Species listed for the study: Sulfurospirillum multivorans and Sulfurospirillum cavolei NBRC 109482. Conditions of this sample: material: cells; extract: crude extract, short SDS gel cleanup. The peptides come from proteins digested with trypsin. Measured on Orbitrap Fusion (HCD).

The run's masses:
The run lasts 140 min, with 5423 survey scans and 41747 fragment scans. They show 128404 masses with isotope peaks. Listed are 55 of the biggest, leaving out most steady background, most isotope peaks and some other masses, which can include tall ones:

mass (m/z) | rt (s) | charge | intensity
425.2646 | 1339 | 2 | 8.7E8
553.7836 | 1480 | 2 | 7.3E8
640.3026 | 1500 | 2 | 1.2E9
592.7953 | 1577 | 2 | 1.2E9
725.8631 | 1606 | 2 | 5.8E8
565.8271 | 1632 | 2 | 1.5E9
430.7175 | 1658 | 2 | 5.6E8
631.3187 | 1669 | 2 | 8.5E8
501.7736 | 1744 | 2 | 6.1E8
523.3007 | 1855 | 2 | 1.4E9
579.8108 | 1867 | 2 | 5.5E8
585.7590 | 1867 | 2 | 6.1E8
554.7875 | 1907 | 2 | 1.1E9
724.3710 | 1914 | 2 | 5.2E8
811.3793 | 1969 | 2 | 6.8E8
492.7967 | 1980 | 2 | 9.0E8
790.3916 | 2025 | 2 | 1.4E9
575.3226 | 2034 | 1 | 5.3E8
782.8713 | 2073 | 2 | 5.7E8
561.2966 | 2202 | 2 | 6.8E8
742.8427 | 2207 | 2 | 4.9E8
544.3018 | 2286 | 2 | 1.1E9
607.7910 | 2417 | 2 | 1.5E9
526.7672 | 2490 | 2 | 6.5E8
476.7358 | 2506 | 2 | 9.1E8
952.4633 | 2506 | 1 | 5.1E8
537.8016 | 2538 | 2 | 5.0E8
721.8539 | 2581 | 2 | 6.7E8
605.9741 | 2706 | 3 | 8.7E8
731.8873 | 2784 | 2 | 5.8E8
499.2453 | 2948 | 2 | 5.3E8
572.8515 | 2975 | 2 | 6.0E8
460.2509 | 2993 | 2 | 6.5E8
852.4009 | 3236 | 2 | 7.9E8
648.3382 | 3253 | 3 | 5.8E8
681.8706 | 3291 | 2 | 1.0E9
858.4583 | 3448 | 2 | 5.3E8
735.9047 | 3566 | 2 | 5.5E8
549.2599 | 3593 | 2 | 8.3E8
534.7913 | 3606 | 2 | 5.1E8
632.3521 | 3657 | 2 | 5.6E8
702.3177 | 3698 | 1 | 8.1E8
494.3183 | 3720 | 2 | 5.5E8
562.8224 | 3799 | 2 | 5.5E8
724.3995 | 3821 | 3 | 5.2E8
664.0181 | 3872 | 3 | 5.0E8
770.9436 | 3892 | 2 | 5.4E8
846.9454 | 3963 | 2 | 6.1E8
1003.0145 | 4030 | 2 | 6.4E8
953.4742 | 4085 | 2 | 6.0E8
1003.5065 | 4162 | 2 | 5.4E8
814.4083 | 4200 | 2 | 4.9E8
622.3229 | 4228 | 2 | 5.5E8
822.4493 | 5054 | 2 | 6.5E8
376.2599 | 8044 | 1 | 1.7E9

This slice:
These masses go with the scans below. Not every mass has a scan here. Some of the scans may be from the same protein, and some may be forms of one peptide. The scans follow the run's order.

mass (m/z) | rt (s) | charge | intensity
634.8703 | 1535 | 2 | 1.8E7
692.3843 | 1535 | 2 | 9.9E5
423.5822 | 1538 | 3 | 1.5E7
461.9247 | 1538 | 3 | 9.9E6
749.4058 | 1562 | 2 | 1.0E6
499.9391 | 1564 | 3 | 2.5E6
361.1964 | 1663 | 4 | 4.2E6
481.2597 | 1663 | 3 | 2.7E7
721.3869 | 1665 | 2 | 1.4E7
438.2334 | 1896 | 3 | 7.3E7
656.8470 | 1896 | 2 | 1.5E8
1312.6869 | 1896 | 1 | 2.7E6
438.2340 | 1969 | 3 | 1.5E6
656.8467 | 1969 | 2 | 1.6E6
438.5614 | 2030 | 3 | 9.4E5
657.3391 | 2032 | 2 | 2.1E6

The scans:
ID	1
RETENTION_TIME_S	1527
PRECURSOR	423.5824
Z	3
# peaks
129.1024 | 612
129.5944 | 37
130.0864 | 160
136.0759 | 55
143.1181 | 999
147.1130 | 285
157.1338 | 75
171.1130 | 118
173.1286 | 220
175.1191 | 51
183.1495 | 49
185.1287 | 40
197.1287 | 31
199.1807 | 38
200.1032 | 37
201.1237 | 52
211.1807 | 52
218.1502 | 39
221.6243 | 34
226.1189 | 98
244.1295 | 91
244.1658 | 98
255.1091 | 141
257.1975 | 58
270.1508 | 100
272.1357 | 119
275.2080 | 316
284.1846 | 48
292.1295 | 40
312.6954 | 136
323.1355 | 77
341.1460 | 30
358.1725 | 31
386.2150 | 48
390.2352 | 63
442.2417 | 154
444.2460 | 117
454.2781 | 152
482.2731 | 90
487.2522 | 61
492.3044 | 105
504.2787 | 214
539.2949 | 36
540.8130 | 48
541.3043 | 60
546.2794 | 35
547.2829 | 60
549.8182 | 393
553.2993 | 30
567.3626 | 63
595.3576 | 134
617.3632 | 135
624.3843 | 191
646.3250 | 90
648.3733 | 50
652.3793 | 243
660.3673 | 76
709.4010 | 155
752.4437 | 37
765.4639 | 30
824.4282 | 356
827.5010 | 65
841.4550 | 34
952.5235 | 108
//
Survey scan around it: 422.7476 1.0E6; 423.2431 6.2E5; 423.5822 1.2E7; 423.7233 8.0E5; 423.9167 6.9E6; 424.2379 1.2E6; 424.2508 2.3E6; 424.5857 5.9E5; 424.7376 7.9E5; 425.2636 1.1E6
Potential peptides: {"GLDRPILNDKK": 0.99}
Protein: Aldehyde oxidoreductase (SMUL_2101, A0AA86AMD8)
Assigned peaks: a2 143.1181; y1-H2O 129.1024; y9(2+) 549.8182; y2 275.2080; y1 147.1130; b6 652.3793; y4 504.2787; a6 624.3843; y1-NH3 130.0864; b4 442.2417; y5 617.3632; int DR 272.1357; b2 171.1130; y8(2+) 492.3044; b5(2+) 270.1508; y4-NH3(2+) 244.1295; int LDRP 482.2731; y7 827.5010; y3 390.2352; y4-NH3 487.2522; y9-NH3(2+) 541.3043; y2-H2O 257.1975; y9-H2O(2+) 540.8130; y2-NH3(2+) 129.5944; b5 539.2949; b4(2+) 221.6243; int NDK 358.1725; b10-NH3(2+) 553.2993; b7 765.4639

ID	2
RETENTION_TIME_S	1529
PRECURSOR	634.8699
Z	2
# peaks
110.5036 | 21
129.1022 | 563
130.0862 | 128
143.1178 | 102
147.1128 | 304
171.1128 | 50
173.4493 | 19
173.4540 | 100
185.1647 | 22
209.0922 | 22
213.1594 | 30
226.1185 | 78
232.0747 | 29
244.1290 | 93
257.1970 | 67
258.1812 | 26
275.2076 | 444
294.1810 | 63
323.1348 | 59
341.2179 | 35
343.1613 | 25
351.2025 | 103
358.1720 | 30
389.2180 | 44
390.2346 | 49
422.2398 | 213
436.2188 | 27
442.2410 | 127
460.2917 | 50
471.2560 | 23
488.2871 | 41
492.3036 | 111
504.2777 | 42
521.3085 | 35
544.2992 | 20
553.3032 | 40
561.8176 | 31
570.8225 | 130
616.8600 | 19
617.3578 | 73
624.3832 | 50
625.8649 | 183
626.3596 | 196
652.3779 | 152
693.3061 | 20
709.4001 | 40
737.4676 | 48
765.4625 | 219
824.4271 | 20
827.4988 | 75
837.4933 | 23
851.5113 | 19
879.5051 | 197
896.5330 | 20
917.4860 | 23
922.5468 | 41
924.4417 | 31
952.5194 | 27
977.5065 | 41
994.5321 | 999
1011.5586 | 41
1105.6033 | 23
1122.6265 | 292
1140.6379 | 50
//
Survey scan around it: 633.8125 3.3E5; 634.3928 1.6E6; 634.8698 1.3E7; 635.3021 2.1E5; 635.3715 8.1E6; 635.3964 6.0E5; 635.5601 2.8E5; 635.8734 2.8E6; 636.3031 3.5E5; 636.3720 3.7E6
Same neutral mass as scan 1, at another charge and at about the same time. Recurring here: scan 1's b7, y1, y2, y3, y4, y5, y7 and y8(2+).
Potential peptides: {"GLDRPILNDKK": 0.99}
Protein: Aldehyde oxidoreductase (SMUL_2101, A0AA86AMD8)
Assigned peaks: b9 994.5321; y1-H2O 129.1022; y2 275.2076; y1 147.1128; b10 1122.6265; b7 765.4625; b8 879.5051; p-NH3(2+) 626.3596; p-H2O(2+) 625.8649; b6 652.3779; y1-NH3 130.0862; b4 442.2410; y8(2+) 492.3036; a2 143.1178; int DK 244.1290; y7 827.4988; y5 617.3578; y2-H2O 257.1970; a6 624.3832; b2 171.1128; y3 390.2346; a7 737.4676; y4 504.2777; b9-NH3 977.5065; b10-NH3(2+) 553.3032; int ILN 341.2179; b10(2+) 561.8176; int NDK 358.1720; y2-NH3 258.1812; int LND 343.1613; b10-NH3 1105.6033; int LNDK 471.2560; a8 851.5113

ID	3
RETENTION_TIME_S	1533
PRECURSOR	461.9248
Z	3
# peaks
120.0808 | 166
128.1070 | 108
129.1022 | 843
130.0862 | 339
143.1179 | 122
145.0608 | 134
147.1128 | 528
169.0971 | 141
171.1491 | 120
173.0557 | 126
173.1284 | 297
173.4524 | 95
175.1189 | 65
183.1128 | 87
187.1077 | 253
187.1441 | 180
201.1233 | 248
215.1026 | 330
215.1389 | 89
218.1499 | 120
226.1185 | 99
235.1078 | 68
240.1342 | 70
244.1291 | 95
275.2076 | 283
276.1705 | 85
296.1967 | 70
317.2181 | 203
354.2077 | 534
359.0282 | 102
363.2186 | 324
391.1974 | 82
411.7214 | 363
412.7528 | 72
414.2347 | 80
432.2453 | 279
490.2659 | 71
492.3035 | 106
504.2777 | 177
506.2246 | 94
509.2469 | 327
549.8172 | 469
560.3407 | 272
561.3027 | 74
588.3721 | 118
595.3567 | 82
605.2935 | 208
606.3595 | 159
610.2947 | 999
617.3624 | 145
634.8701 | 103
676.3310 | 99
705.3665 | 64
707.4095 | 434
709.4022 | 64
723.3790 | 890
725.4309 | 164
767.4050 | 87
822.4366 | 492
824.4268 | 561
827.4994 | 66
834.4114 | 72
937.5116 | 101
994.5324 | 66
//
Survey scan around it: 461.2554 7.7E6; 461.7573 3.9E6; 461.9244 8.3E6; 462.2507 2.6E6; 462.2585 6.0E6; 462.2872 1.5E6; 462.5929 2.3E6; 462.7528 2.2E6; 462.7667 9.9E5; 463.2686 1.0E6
Compared with scan 1, this peptide measures about 115.03 Da heavier. The two peak together, so the shorter may have broken off the longer in the ion source. Recurring here: scan 1's y1, y2, y4, y5, y7, y8(2+) and y9(2+). Moved by the same mass: that scan's b6 to 767.4050 (b7 here).
Potential peptides: {"DGLDRPILNDKK": 0.99}
Protein: Aldehyde oxidoreductase (SMUL_2101, A0AA86AMD8)
Assigned peaks: y1-H2O 129.1022; y1 147.1128; y9(2+) 549.8172; y1-NH3 130.0862; y2 275.2076; y3-NH3(2+) 187.1077; y4 504.2777; y10(2+) 606.3595; y5 617.3624; a2 145.0608; b2 173.0557; y8(2+) 492.3035; y11(2+) 634.8701; y4-NH3(2+) 244.1291; b7 767.4050; y7 827.4994; b9 994.5324

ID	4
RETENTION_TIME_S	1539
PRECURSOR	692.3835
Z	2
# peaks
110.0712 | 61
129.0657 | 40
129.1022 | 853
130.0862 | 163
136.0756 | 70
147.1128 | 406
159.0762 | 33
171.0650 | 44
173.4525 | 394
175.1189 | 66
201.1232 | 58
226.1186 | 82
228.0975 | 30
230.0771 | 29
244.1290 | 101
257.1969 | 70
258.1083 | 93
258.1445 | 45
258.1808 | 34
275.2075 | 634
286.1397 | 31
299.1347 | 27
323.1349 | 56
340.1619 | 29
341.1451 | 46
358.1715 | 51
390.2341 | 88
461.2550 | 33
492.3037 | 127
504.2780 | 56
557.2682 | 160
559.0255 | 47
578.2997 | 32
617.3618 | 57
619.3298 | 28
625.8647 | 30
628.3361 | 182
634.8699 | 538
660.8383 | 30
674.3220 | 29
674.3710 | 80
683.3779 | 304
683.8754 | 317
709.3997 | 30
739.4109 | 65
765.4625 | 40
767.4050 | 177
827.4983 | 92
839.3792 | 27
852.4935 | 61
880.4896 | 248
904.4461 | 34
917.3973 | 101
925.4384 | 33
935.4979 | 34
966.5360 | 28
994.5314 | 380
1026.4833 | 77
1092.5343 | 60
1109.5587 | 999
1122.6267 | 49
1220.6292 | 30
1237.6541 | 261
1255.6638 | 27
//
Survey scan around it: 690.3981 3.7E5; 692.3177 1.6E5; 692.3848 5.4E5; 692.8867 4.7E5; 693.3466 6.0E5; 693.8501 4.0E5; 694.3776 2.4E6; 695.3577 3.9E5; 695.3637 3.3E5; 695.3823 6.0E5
Same neutral mass as scan 3, in a different charge state and at about the same time. The peaks in common include that scan's b9, y1, y2, y4, y5, y7, y8(2+) and y11(2+).
Potential peptides: {"DGLDRPILNDKK": 0.99}
Protein: Aldehyde oxidoreductase (SMUL_2101, A0AA86AMD8)
Assigned peaks: b10 1109.5587; y1-H2O 129.1022; y2 275.2075; y11(2+) 634.8699; y1 147.1128; b9 994.5314; p-NH3(2+) 683.8754; p-H2O(2+) 683.3779; b11 1237.6541; b8 880.4896; b7 767.4050; y1-NH3 130.0862; b5 557.2682; y8(2+) 492.3037; int DK 244.1290; y7 827.4983; y3 390.2341; y2-H2O 257.1969; a7 739.4109; a8 852.4935; b10-NH3 1092.5343; y5 617.3618; y4 504.2780; int NDK 358.1715; a3 258.1445; y2-NH3 258.1808; b3 286.1397; b11-NH3 1220.6292; y11-H2O(2+) 625.8647; int ND 230.0771; a9 966.5360; b11(2+) 619.3298

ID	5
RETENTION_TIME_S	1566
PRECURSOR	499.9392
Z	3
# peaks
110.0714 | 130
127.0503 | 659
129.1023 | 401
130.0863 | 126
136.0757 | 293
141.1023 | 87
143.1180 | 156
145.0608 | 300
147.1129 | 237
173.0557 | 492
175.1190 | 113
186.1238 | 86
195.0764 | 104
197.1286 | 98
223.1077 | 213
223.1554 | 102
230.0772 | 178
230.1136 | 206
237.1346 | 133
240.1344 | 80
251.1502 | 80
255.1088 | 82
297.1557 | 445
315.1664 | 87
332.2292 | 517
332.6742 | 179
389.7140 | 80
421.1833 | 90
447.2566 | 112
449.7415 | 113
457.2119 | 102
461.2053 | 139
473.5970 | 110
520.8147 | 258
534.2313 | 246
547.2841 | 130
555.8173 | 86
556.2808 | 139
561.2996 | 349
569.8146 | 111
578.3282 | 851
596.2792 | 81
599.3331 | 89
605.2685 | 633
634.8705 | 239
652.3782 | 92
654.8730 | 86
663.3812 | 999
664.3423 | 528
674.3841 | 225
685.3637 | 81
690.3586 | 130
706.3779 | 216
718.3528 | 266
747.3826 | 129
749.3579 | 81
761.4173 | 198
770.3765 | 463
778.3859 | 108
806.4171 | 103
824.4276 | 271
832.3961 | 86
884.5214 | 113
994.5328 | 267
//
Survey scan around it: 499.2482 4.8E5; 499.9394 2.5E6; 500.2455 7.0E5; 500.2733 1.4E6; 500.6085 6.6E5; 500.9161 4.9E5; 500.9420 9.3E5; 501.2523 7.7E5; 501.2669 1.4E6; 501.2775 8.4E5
Potential peptides: {"GDGLDRPILNDK[Carbamidomethyl]K": 0.90}
Protein: Aldehyde oxidoreductase (SMUL_2101, A0AA86AMD8)
Assigned peaks: y11(2+) 663.3812; y9(2+) 578.3282; y2 332.2292; b2 173.0557; y1-H2O 129.1023; y4 561.2996; a2 145.0608; b8 824.4276; y8(2+) 520.8147; y10(2+) 634.8705; y1 147.1129; y5 674.3841; b3 230.0772; y1-NH3 130.0863; y7 884.5214; y3 447.2566; y9-NH3(2+) 569.8146; b8-H2O 806.4171; y11-NH3(2+) 654.8730; b6-H2O 596.2792

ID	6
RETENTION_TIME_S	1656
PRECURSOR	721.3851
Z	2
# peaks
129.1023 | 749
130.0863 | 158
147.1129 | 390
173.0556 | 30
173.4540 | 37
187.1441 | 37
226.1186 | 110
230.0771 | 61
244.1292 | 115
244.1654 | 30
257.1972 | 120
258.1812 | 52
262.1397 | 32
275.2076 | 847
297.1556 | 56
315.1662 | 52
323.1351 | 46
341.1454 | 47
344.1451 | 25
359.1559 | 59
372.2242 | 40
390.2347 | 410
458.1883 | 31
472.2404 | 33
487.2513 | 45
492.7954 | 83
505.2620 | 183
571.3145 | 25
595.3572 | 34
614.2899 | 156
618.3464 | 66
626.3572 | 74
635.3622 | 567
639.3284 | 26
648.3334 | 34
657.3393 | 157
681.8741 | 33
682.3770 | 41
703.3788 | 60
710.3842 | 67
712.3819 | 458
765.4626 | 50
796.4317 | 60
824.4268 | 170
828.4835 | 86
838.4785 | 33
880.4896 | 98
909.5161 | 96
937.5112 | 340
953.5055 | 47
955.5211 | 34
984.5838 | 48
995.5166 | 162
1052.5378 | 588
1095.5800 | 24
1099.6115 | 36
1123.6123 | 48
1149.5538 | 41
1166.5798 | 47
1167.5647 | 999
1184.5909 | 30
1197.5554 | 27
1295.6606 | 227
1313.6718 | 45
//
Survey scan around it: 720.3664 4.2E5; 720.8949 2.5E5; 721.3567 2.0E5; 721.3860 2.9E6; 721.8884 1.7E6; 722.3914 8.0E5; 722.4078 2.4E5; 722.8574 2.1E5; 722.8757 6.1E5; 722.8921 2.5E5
Relative to scan 5, this peptide measures about 56.04 Da lighter. Recurring here: that scan's b2, b3, b8 and y1. Shifted by that mass, divided by the ion's charge: that scan's y4 to 505.2620, y5 to 618.3464, y7 to 828.4835, y8(2+) to 492.7954, y11(2+) to 635.3622.
Potential peptides: {"GDGLDRPILN[Deamidated]DKK": 0.99}
Protein: Aldehyde oxidoreductase (SMUL_2101, A0AA86AMD8)
Assigned peaks: b11 1167.5647; y2 275.2076; y1-H2O 129.1023; b10 1052.5378; y11(2+) 635.3622; p-H2O(2+) 712.3819; y3 390.2347; y1 147.1129; b9 937.5112; b12 1295.6606; y4 505.2620; b8 824.4268; y1-NH3 130.0863; b6 614.2899; y2-H2O 257.1972; int DK 244.1292; a9 909.5161; y7 828.4835; y8(2+) 492.7954; y11-H2O(2+) 626.3572; y5 618.3464; b3 230.0771; a8 796.4317; int N[Deamidated]DK 359.1559; y2-NH3 258.1812; y8 984.5838; y4-H2O 487.2513; int PILN[Deamidated]DK 682.3770; b11-H2O 1149.5538; y3-H2O 372.2242; y9 1099.6115; b12(2+) 648.3334; int LN[Deamidated]DK 472.2404; b5 458.1883; b2 173.0556; b12-H2O(2+) 639.3284; int LN[Deamidated]D 344.1451

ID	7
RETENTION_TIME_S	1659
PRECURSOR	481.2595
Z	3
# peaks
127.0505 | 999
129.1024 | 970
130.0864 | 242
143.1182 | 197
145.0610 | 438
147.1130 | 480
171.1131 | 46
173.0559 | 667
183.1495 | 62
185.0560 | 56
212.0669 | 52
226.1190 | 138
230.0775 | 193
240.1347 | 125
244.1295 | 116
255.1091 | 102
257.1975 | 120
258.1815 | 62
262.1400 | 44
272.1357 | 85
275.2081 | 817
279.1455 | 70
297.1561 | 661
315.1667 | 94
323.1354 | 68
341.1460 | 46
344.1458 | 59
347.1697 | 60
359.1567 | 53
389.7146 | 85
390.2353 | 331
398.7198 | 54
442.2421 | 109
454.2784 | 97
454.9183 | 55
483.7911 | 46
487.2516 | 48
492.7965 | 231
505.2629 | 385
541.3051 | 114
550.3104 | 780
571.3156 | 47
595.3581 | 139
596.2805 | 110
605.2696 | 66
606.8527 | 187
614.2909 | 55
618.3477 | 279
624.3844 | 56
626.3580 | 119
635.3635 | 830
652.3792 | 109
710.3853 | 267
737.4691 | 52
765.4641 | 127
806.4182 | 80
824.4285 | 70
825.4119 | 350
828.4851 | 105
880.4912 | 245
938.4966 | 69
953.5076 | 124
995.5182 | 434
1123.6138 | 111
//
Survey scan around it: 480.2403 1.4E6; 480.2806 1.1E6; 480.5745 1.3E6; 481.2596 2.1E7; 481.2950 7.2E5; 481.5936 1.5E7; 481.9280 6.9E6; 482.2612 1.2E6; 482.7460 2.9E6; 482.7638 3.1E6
Same neutral mass as scan 6, at another charge and at about the same time. Shared peaks include scan 6's y1, y2, y3, y4, y5, y7, y8(2+) and y11(2+).
Potential peptides: {"GDGLDRPILN[Deamidated]DKK": 0.99}
Protein: Aldehyde oxidoreductase (SMUL_2101, A0AA86AMD8)
Assigned peaks: y1-H2O 129.1024; y11(2+) 635.3635; y2 275.2081; y9(2+) 550.3104; b2 173.0559; y1 147.1130; a2 145.0610; y4 505.2629; y3 390.2353; y5 618.3477; y1-NH3 130.0864; y8(2+) 492.7965; int GL-CO 143.1182; b3 230.0775; y10(2+) 606.8527; y2-H2O 257.1975; y11-H2O(2+) 626.3580; y4-H2O(2+) 244.1295; y9-H2O(2+) 541.3051; b6-H2O 596.2805; int GLDR 442.2421; y7 828.4851; int DR 272.1357; b8-H2O 806.4182; b8 824.4285; y2-NH3 258.1815; b7-H2O(2+) 347.1697; int LN[Deamidated]D 344.1458; b6 614.2909; int N[Deamidated]DK 359.1567; b3-H2O 212.0669; y4-H2O 487.2516; int GL 171.1131; y8-H2O(2+) 483.7911

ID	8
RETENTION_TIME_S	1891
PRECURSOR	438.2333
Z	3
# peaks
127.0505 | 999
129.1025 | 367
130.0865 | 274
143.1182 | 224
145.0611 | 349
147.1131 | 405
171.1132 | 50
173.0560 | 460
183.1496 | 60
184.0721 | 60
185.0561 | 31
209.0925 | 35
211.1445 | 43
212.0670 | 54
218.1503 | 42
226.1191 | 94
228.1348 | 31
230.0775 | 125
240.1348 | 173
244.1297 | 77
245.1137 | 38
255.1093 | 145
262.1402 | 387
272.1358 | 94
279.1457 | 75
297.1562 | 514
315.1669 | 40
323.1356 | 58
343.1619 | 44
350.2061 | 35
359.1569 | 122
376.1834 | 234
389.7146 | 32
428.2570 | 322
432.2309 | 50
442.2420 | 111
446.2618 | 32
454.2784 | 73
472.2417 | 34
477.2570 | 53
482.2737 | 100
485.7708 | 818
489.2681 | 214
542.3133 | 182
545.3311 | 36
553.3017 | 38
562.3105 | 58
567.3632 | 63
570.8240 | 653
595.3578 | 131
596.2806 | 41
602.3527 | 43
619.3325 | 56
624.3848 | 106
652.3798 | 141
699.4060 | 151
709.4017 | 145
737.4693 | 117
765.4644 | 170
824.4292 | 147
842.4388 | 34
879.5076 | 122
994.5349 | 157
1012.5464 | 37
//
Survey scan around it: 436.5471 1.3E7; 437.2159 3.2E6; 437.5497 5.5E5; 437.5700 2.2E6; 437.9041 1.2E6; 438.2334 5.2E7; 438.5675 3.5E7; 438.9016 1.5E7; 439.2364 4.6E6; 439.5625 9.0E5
Compared with scan 5, the neutral mass is about 185.12 Da lighter. Recurring here: that scan's b2, b3, b8 and y1. Moved by the same mass, divided by the ion's charge: scan 5's y3 to 262.1402 (y2 here), y4 to 376.1834 (y3 here), y5 to 489.2681 (y4 here), y7 to 699.4060 (y6 here), y8(2+) to 428.2570 (y7(2+) here).
Potential peptides: {"GDGLDRPILNDK": 0.99}
Protein: Aldehyde oxidoreductase (SMUL_2101, A0AA86AMD8)
Assigned peaks: y8(2+) 485.7708; y10(2+) 570.8240; b2 173.0560; y1 147.1131; y2 262.1402; y1-H2O 129.1025; a2 145.0611; y7(2+) 428.2570; y1-NH3 130.0865; y3 376.1834; int GL-CO 143.1182; y4 489.2681; y9(2+) 542.3133; y6 699.4060; b8 824.4292; b3 230.0775; y3-NH3 359.1569; int GLDR 442.2420; int LDRP 482.2737; int DR 272.1358; y2-H2O 244.1297; int PI-CO 183.1496; y10-NH3(2+) 562.3105; y11-H2O(2+) 619.3325; b3-H2O 212.0670; y8-NH3(2+) 477.2570; p-H2O(3+) 432.2309; int GL 171.1132; b4 343.1619; int PI 211.1445; y5 602.3527; b6-H2O 596.2806; a4 315.1669; int PILND 553.3017; y2-NH3 245.1137; y6(2+) 350.2061; y4-NH3 472.2417; int LN 228.1348

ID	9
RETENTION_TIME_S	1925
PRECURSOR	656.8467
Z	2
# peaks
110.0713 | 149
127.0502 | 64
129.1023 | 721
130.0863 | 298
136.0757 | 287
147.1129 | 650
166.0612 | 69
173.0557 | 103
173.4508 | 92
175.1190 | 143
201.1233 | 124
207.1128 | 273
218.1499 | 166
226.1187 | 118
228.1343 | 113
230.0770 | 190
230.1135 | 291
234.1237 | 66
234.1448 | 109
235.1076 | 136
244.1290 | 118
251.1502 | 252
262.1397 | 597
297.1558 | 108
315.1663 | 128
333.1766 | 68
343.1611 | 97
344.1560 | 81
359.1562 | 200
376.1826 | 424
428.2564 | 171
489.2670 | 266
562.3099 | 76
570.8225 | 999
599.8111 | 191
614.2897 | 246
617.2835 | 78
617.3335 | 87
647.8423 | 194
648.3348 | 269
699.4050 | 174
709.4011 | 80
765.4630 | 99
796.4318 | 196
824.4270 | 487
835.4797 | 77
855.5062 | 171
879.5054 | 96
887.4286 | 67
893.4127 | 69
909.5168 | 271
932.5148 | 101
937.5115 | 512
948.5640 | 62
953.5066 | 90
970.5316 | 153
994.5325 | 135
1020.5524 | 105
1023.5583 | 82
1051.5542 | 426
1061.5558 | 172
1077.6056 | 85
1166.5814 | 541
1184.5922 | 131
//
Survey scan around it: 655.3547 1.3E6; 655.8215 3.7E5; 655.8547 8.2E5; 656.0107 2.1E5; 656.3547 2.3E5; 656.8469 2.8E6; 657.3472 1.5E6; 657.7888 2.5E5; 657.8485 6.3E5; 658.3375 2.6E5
Same neutral mass as scan 8, at another charge. Recurring here: that scan's b8, y1, y2, y3, y4, y6, y7(2+) and y10(2+).
Potential peptides: {"GDGLDRPILNDK": 0.99}
Protein: Aldehyde oxidoreductase (SMUL_2101, A0AA86AMD8)
Assigned peaks: y10(2+) 570.8225; y1-H2O 129.1023; y1 147.1129; y2 262.1397; b11 1166.5814; b9 937.5115; b8 824.4270; b10 1051.5542; y3 376.1826; y1-NH3 130.0863; a9 909.5168; p-NH3(2+) 648.3348; y4 489.2670; b6 614.2897; y3-NH3 359.1562; a8 796.4318; p-H2O(2+) 647.8423; b3 230.0770; y6 699.4050; y7 855.5062; y7(2+) 428.2564; y8 970.5316; a4 315.1663; y2-H2O 244.1290; int LN 228.1343; b2 173.0557; b4 343.1611; y8-NH3 953.5066; a10 1023.5583; y10-NH3(2+) 562.3099

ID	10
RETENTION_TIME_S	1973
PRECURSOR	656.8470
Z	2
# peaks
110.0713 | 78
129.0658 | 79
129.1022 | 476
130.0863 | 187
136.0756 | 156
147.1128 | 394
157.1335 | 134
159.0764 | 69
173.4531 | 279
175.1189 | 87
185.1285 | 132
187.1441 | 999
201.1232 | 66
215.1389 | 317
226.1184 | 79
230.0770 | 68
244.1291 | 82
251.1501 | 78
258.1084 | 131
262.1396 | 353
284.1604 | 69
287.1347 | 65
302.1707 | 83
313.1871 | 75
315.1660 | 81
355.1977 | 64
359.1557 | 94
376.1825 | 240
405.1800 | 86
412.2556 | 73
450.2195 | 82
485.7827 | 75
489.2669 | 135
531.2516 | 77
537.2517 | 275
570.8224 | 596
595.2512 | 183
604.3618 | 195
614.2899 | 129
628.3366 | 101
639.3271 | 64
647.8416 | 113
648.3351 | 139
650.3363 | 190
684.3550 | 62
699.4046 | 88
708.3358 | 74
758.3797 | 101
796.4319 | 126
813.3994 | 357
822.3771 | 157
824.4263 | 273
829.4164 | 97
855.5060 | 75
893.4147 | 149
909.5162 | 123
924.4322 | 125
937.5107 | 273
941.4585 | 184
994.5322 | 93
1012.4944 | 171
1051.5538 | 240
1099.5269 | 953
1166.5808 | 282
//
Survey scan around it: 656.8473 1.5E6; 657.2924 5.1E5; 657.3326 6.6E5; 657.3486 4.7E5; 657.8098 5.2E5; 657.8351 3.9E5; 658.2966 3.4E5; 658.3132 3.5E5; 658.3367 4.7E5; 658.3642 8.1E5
Same precursor as scan 9. The peaks in common include scan 9's b11, y1, y2, y3, y4, y6, y7 and y10(2+).
Potential peptides: {"GDGLDRPILNDK": 0.99}
Protein: Aldehyde oxidoreductase (SMUL_2101, A0AA86AMD8)
Assigned peaks: y10(2+) 570.8224; y1-H2O 129.1022; y1 147.1128; y2 262.1396; b11 1166.5808; b8 824.4263; b9 937.5107; b10 1051.5538; y3 376.1825; y1-NH3 130.0863; p-NH3(2+) 648.3351; y4 489.2669; b6 614.2899; a8 796.4319; a9 909.5162; p-H2O(2+) 647.8416; y11(2+) 628.3366; y3-NH3 359.1557; y6 699.4046; y2-H2O 244.1291; y7 855.5060; b3 230.0770

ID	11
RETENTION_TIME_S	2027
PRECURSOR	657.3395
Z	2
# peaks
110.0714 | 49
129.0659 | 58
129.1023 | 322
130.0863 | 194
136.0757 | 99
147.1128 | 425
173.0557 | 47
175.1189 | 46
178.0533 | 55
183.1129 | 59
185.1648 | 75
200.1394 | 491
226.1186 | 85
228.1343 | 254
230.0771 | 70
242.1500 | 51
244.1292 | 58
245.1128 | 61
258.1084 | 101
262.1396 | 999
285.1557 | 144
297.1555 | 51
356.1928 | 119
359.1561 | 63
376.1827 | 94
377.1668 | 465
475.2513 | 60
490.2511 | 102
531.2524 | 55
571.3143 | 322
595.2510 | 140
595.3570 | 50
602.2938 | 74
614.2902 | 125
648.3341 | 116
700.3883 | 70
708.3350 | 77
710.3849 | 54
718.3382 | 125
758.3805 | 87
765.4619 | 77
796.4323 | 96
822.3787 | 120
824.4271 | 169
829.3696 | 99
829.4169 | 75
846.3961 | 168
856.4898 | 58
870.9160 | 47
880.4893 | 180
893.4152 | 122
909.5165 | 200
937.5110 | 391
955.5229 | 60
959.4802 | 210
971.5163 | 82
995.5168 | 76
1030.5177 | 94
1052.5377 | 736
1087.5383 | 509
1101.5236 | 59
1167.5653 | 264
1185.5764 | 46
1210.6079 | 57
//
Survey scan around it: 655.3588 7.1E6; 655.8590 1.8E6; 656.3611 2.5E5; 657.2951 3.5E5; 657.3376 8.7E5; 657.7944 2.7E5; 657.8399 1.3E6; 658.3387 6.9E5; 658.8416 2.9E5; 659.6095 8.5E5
Relative to scan 10, the neutral mass is about 0.99 Da heavier. Recurring here: scan 10's b3, b6, b8, b9, y1 and y2. Moved by the same mass: scan 10's b10 to 1052.5377, b11 to 1167.5653, y3 to 377.1668, y4 to 490.2511, y6 to 700.3883.
Potential peptides: {"GDGLDRPILN[Deamidated]DK": 0.99}
Protein: Aldehyde oxidoreductase (SMUL_2101, A0AA86AMD8)
Assigned peaks: y2 262.1396; b10 1052.5377; y3 377.1668; y1 147.1128; b9 937.5110; y10(2+) 571.3143; y1-H2O 129.1023; b11 1167.5653; a9 909.5165; y1-NH3 130.0863; b8 824.4271; b6 614.2902; p-H2O(2+) 648.3341; y4 490.2511; a8 796.4323; y8 971.5163; b3 230.0771; y6 700.3883; y3-H2O 359.1561; y2-NH3 245.1128; y2-H2O 244.1292; y7 856.4898; b2 173.0557

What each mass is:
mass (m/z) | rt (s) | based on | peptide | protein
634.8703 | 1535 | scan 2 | GLDRPILNDKK | Aldehyde oxidoreductase (A0AA86AMD8)
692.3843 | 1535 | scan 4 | DGLDRPILNDKK | Aldehyde oxidoreductase (A0AA86AMD8)
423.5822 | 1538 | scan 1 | GLDRPILNDKK | Aldehyde oxidoreductase (A0AA86AMD8)
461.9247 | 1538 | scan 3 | DGLDRPILNDKK | Aldehyde oxidoreductase (A0AA86AMD8)
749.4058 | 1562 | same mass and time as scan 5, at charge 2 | GDGLDRPILNDK[Carbamidomethyl]K | Aldehyde oxidoreductase (A0AA86AMD8)
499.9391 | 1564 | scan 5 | GDGLDRPILNDK[Carbamidomethyl]K | Aldehyde oxidoreductase (A0AA86AMD8)
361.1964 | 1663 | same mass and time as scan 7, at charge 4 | GDGLDRPILN[Deamidated]DKK | Aldehyde oxidoreductase (A0AA86AMD8)
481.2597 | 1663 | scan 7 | GDGLDRPILN[Deamidated]DKK | Aldehyde oxidoreductase (A0AA86AMD8)
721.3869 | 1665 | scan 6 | GDGLDRPILN[Deamidated]DKK | Aldehyde oxidoreductase (A0AA86AMD8)
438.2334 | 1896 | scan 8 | GDGLDRPILNDK | Aldehyde oxidoreductase (A0AA86AMD8)
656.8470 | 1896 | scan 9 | GDGLDRPILNDK | Aldehyde oxidoreductase (A0AA86AMD8)
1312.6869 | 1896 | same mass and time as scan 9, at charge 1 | GDGLDRPILNDK | Aldehyde oxidoreductase (A0AA86AMD8)
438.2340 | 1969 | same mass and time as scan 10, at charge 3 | GDGLDRPILNDK | Aldehyde oxidoreductase (A0AA86AMD8)
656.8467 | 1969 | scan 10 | GDGLDRPILNDK | Aldehyde oxidoreductase (A0AA86AMD8)
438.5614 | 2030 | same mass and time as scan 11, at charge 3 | GDGLDRPILN[Deamidated]DK | Aldehyde oxidoreductase (A0AA86AMD8)
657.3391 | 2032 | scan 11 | GDGLDRPILN[Deamidated]DK | Aldehyde oxidoreductase (A0AA86AMD8)

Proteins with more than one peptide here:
- Scans 1, 2, 3, 4, 5, 6, 7, 8, 9, 10 and 11: 4 peptides of Aldehyde oxidoreductase (SMUL_2101, A0AA86AMD8). These scans cover residues 261-273 of its 906 residues.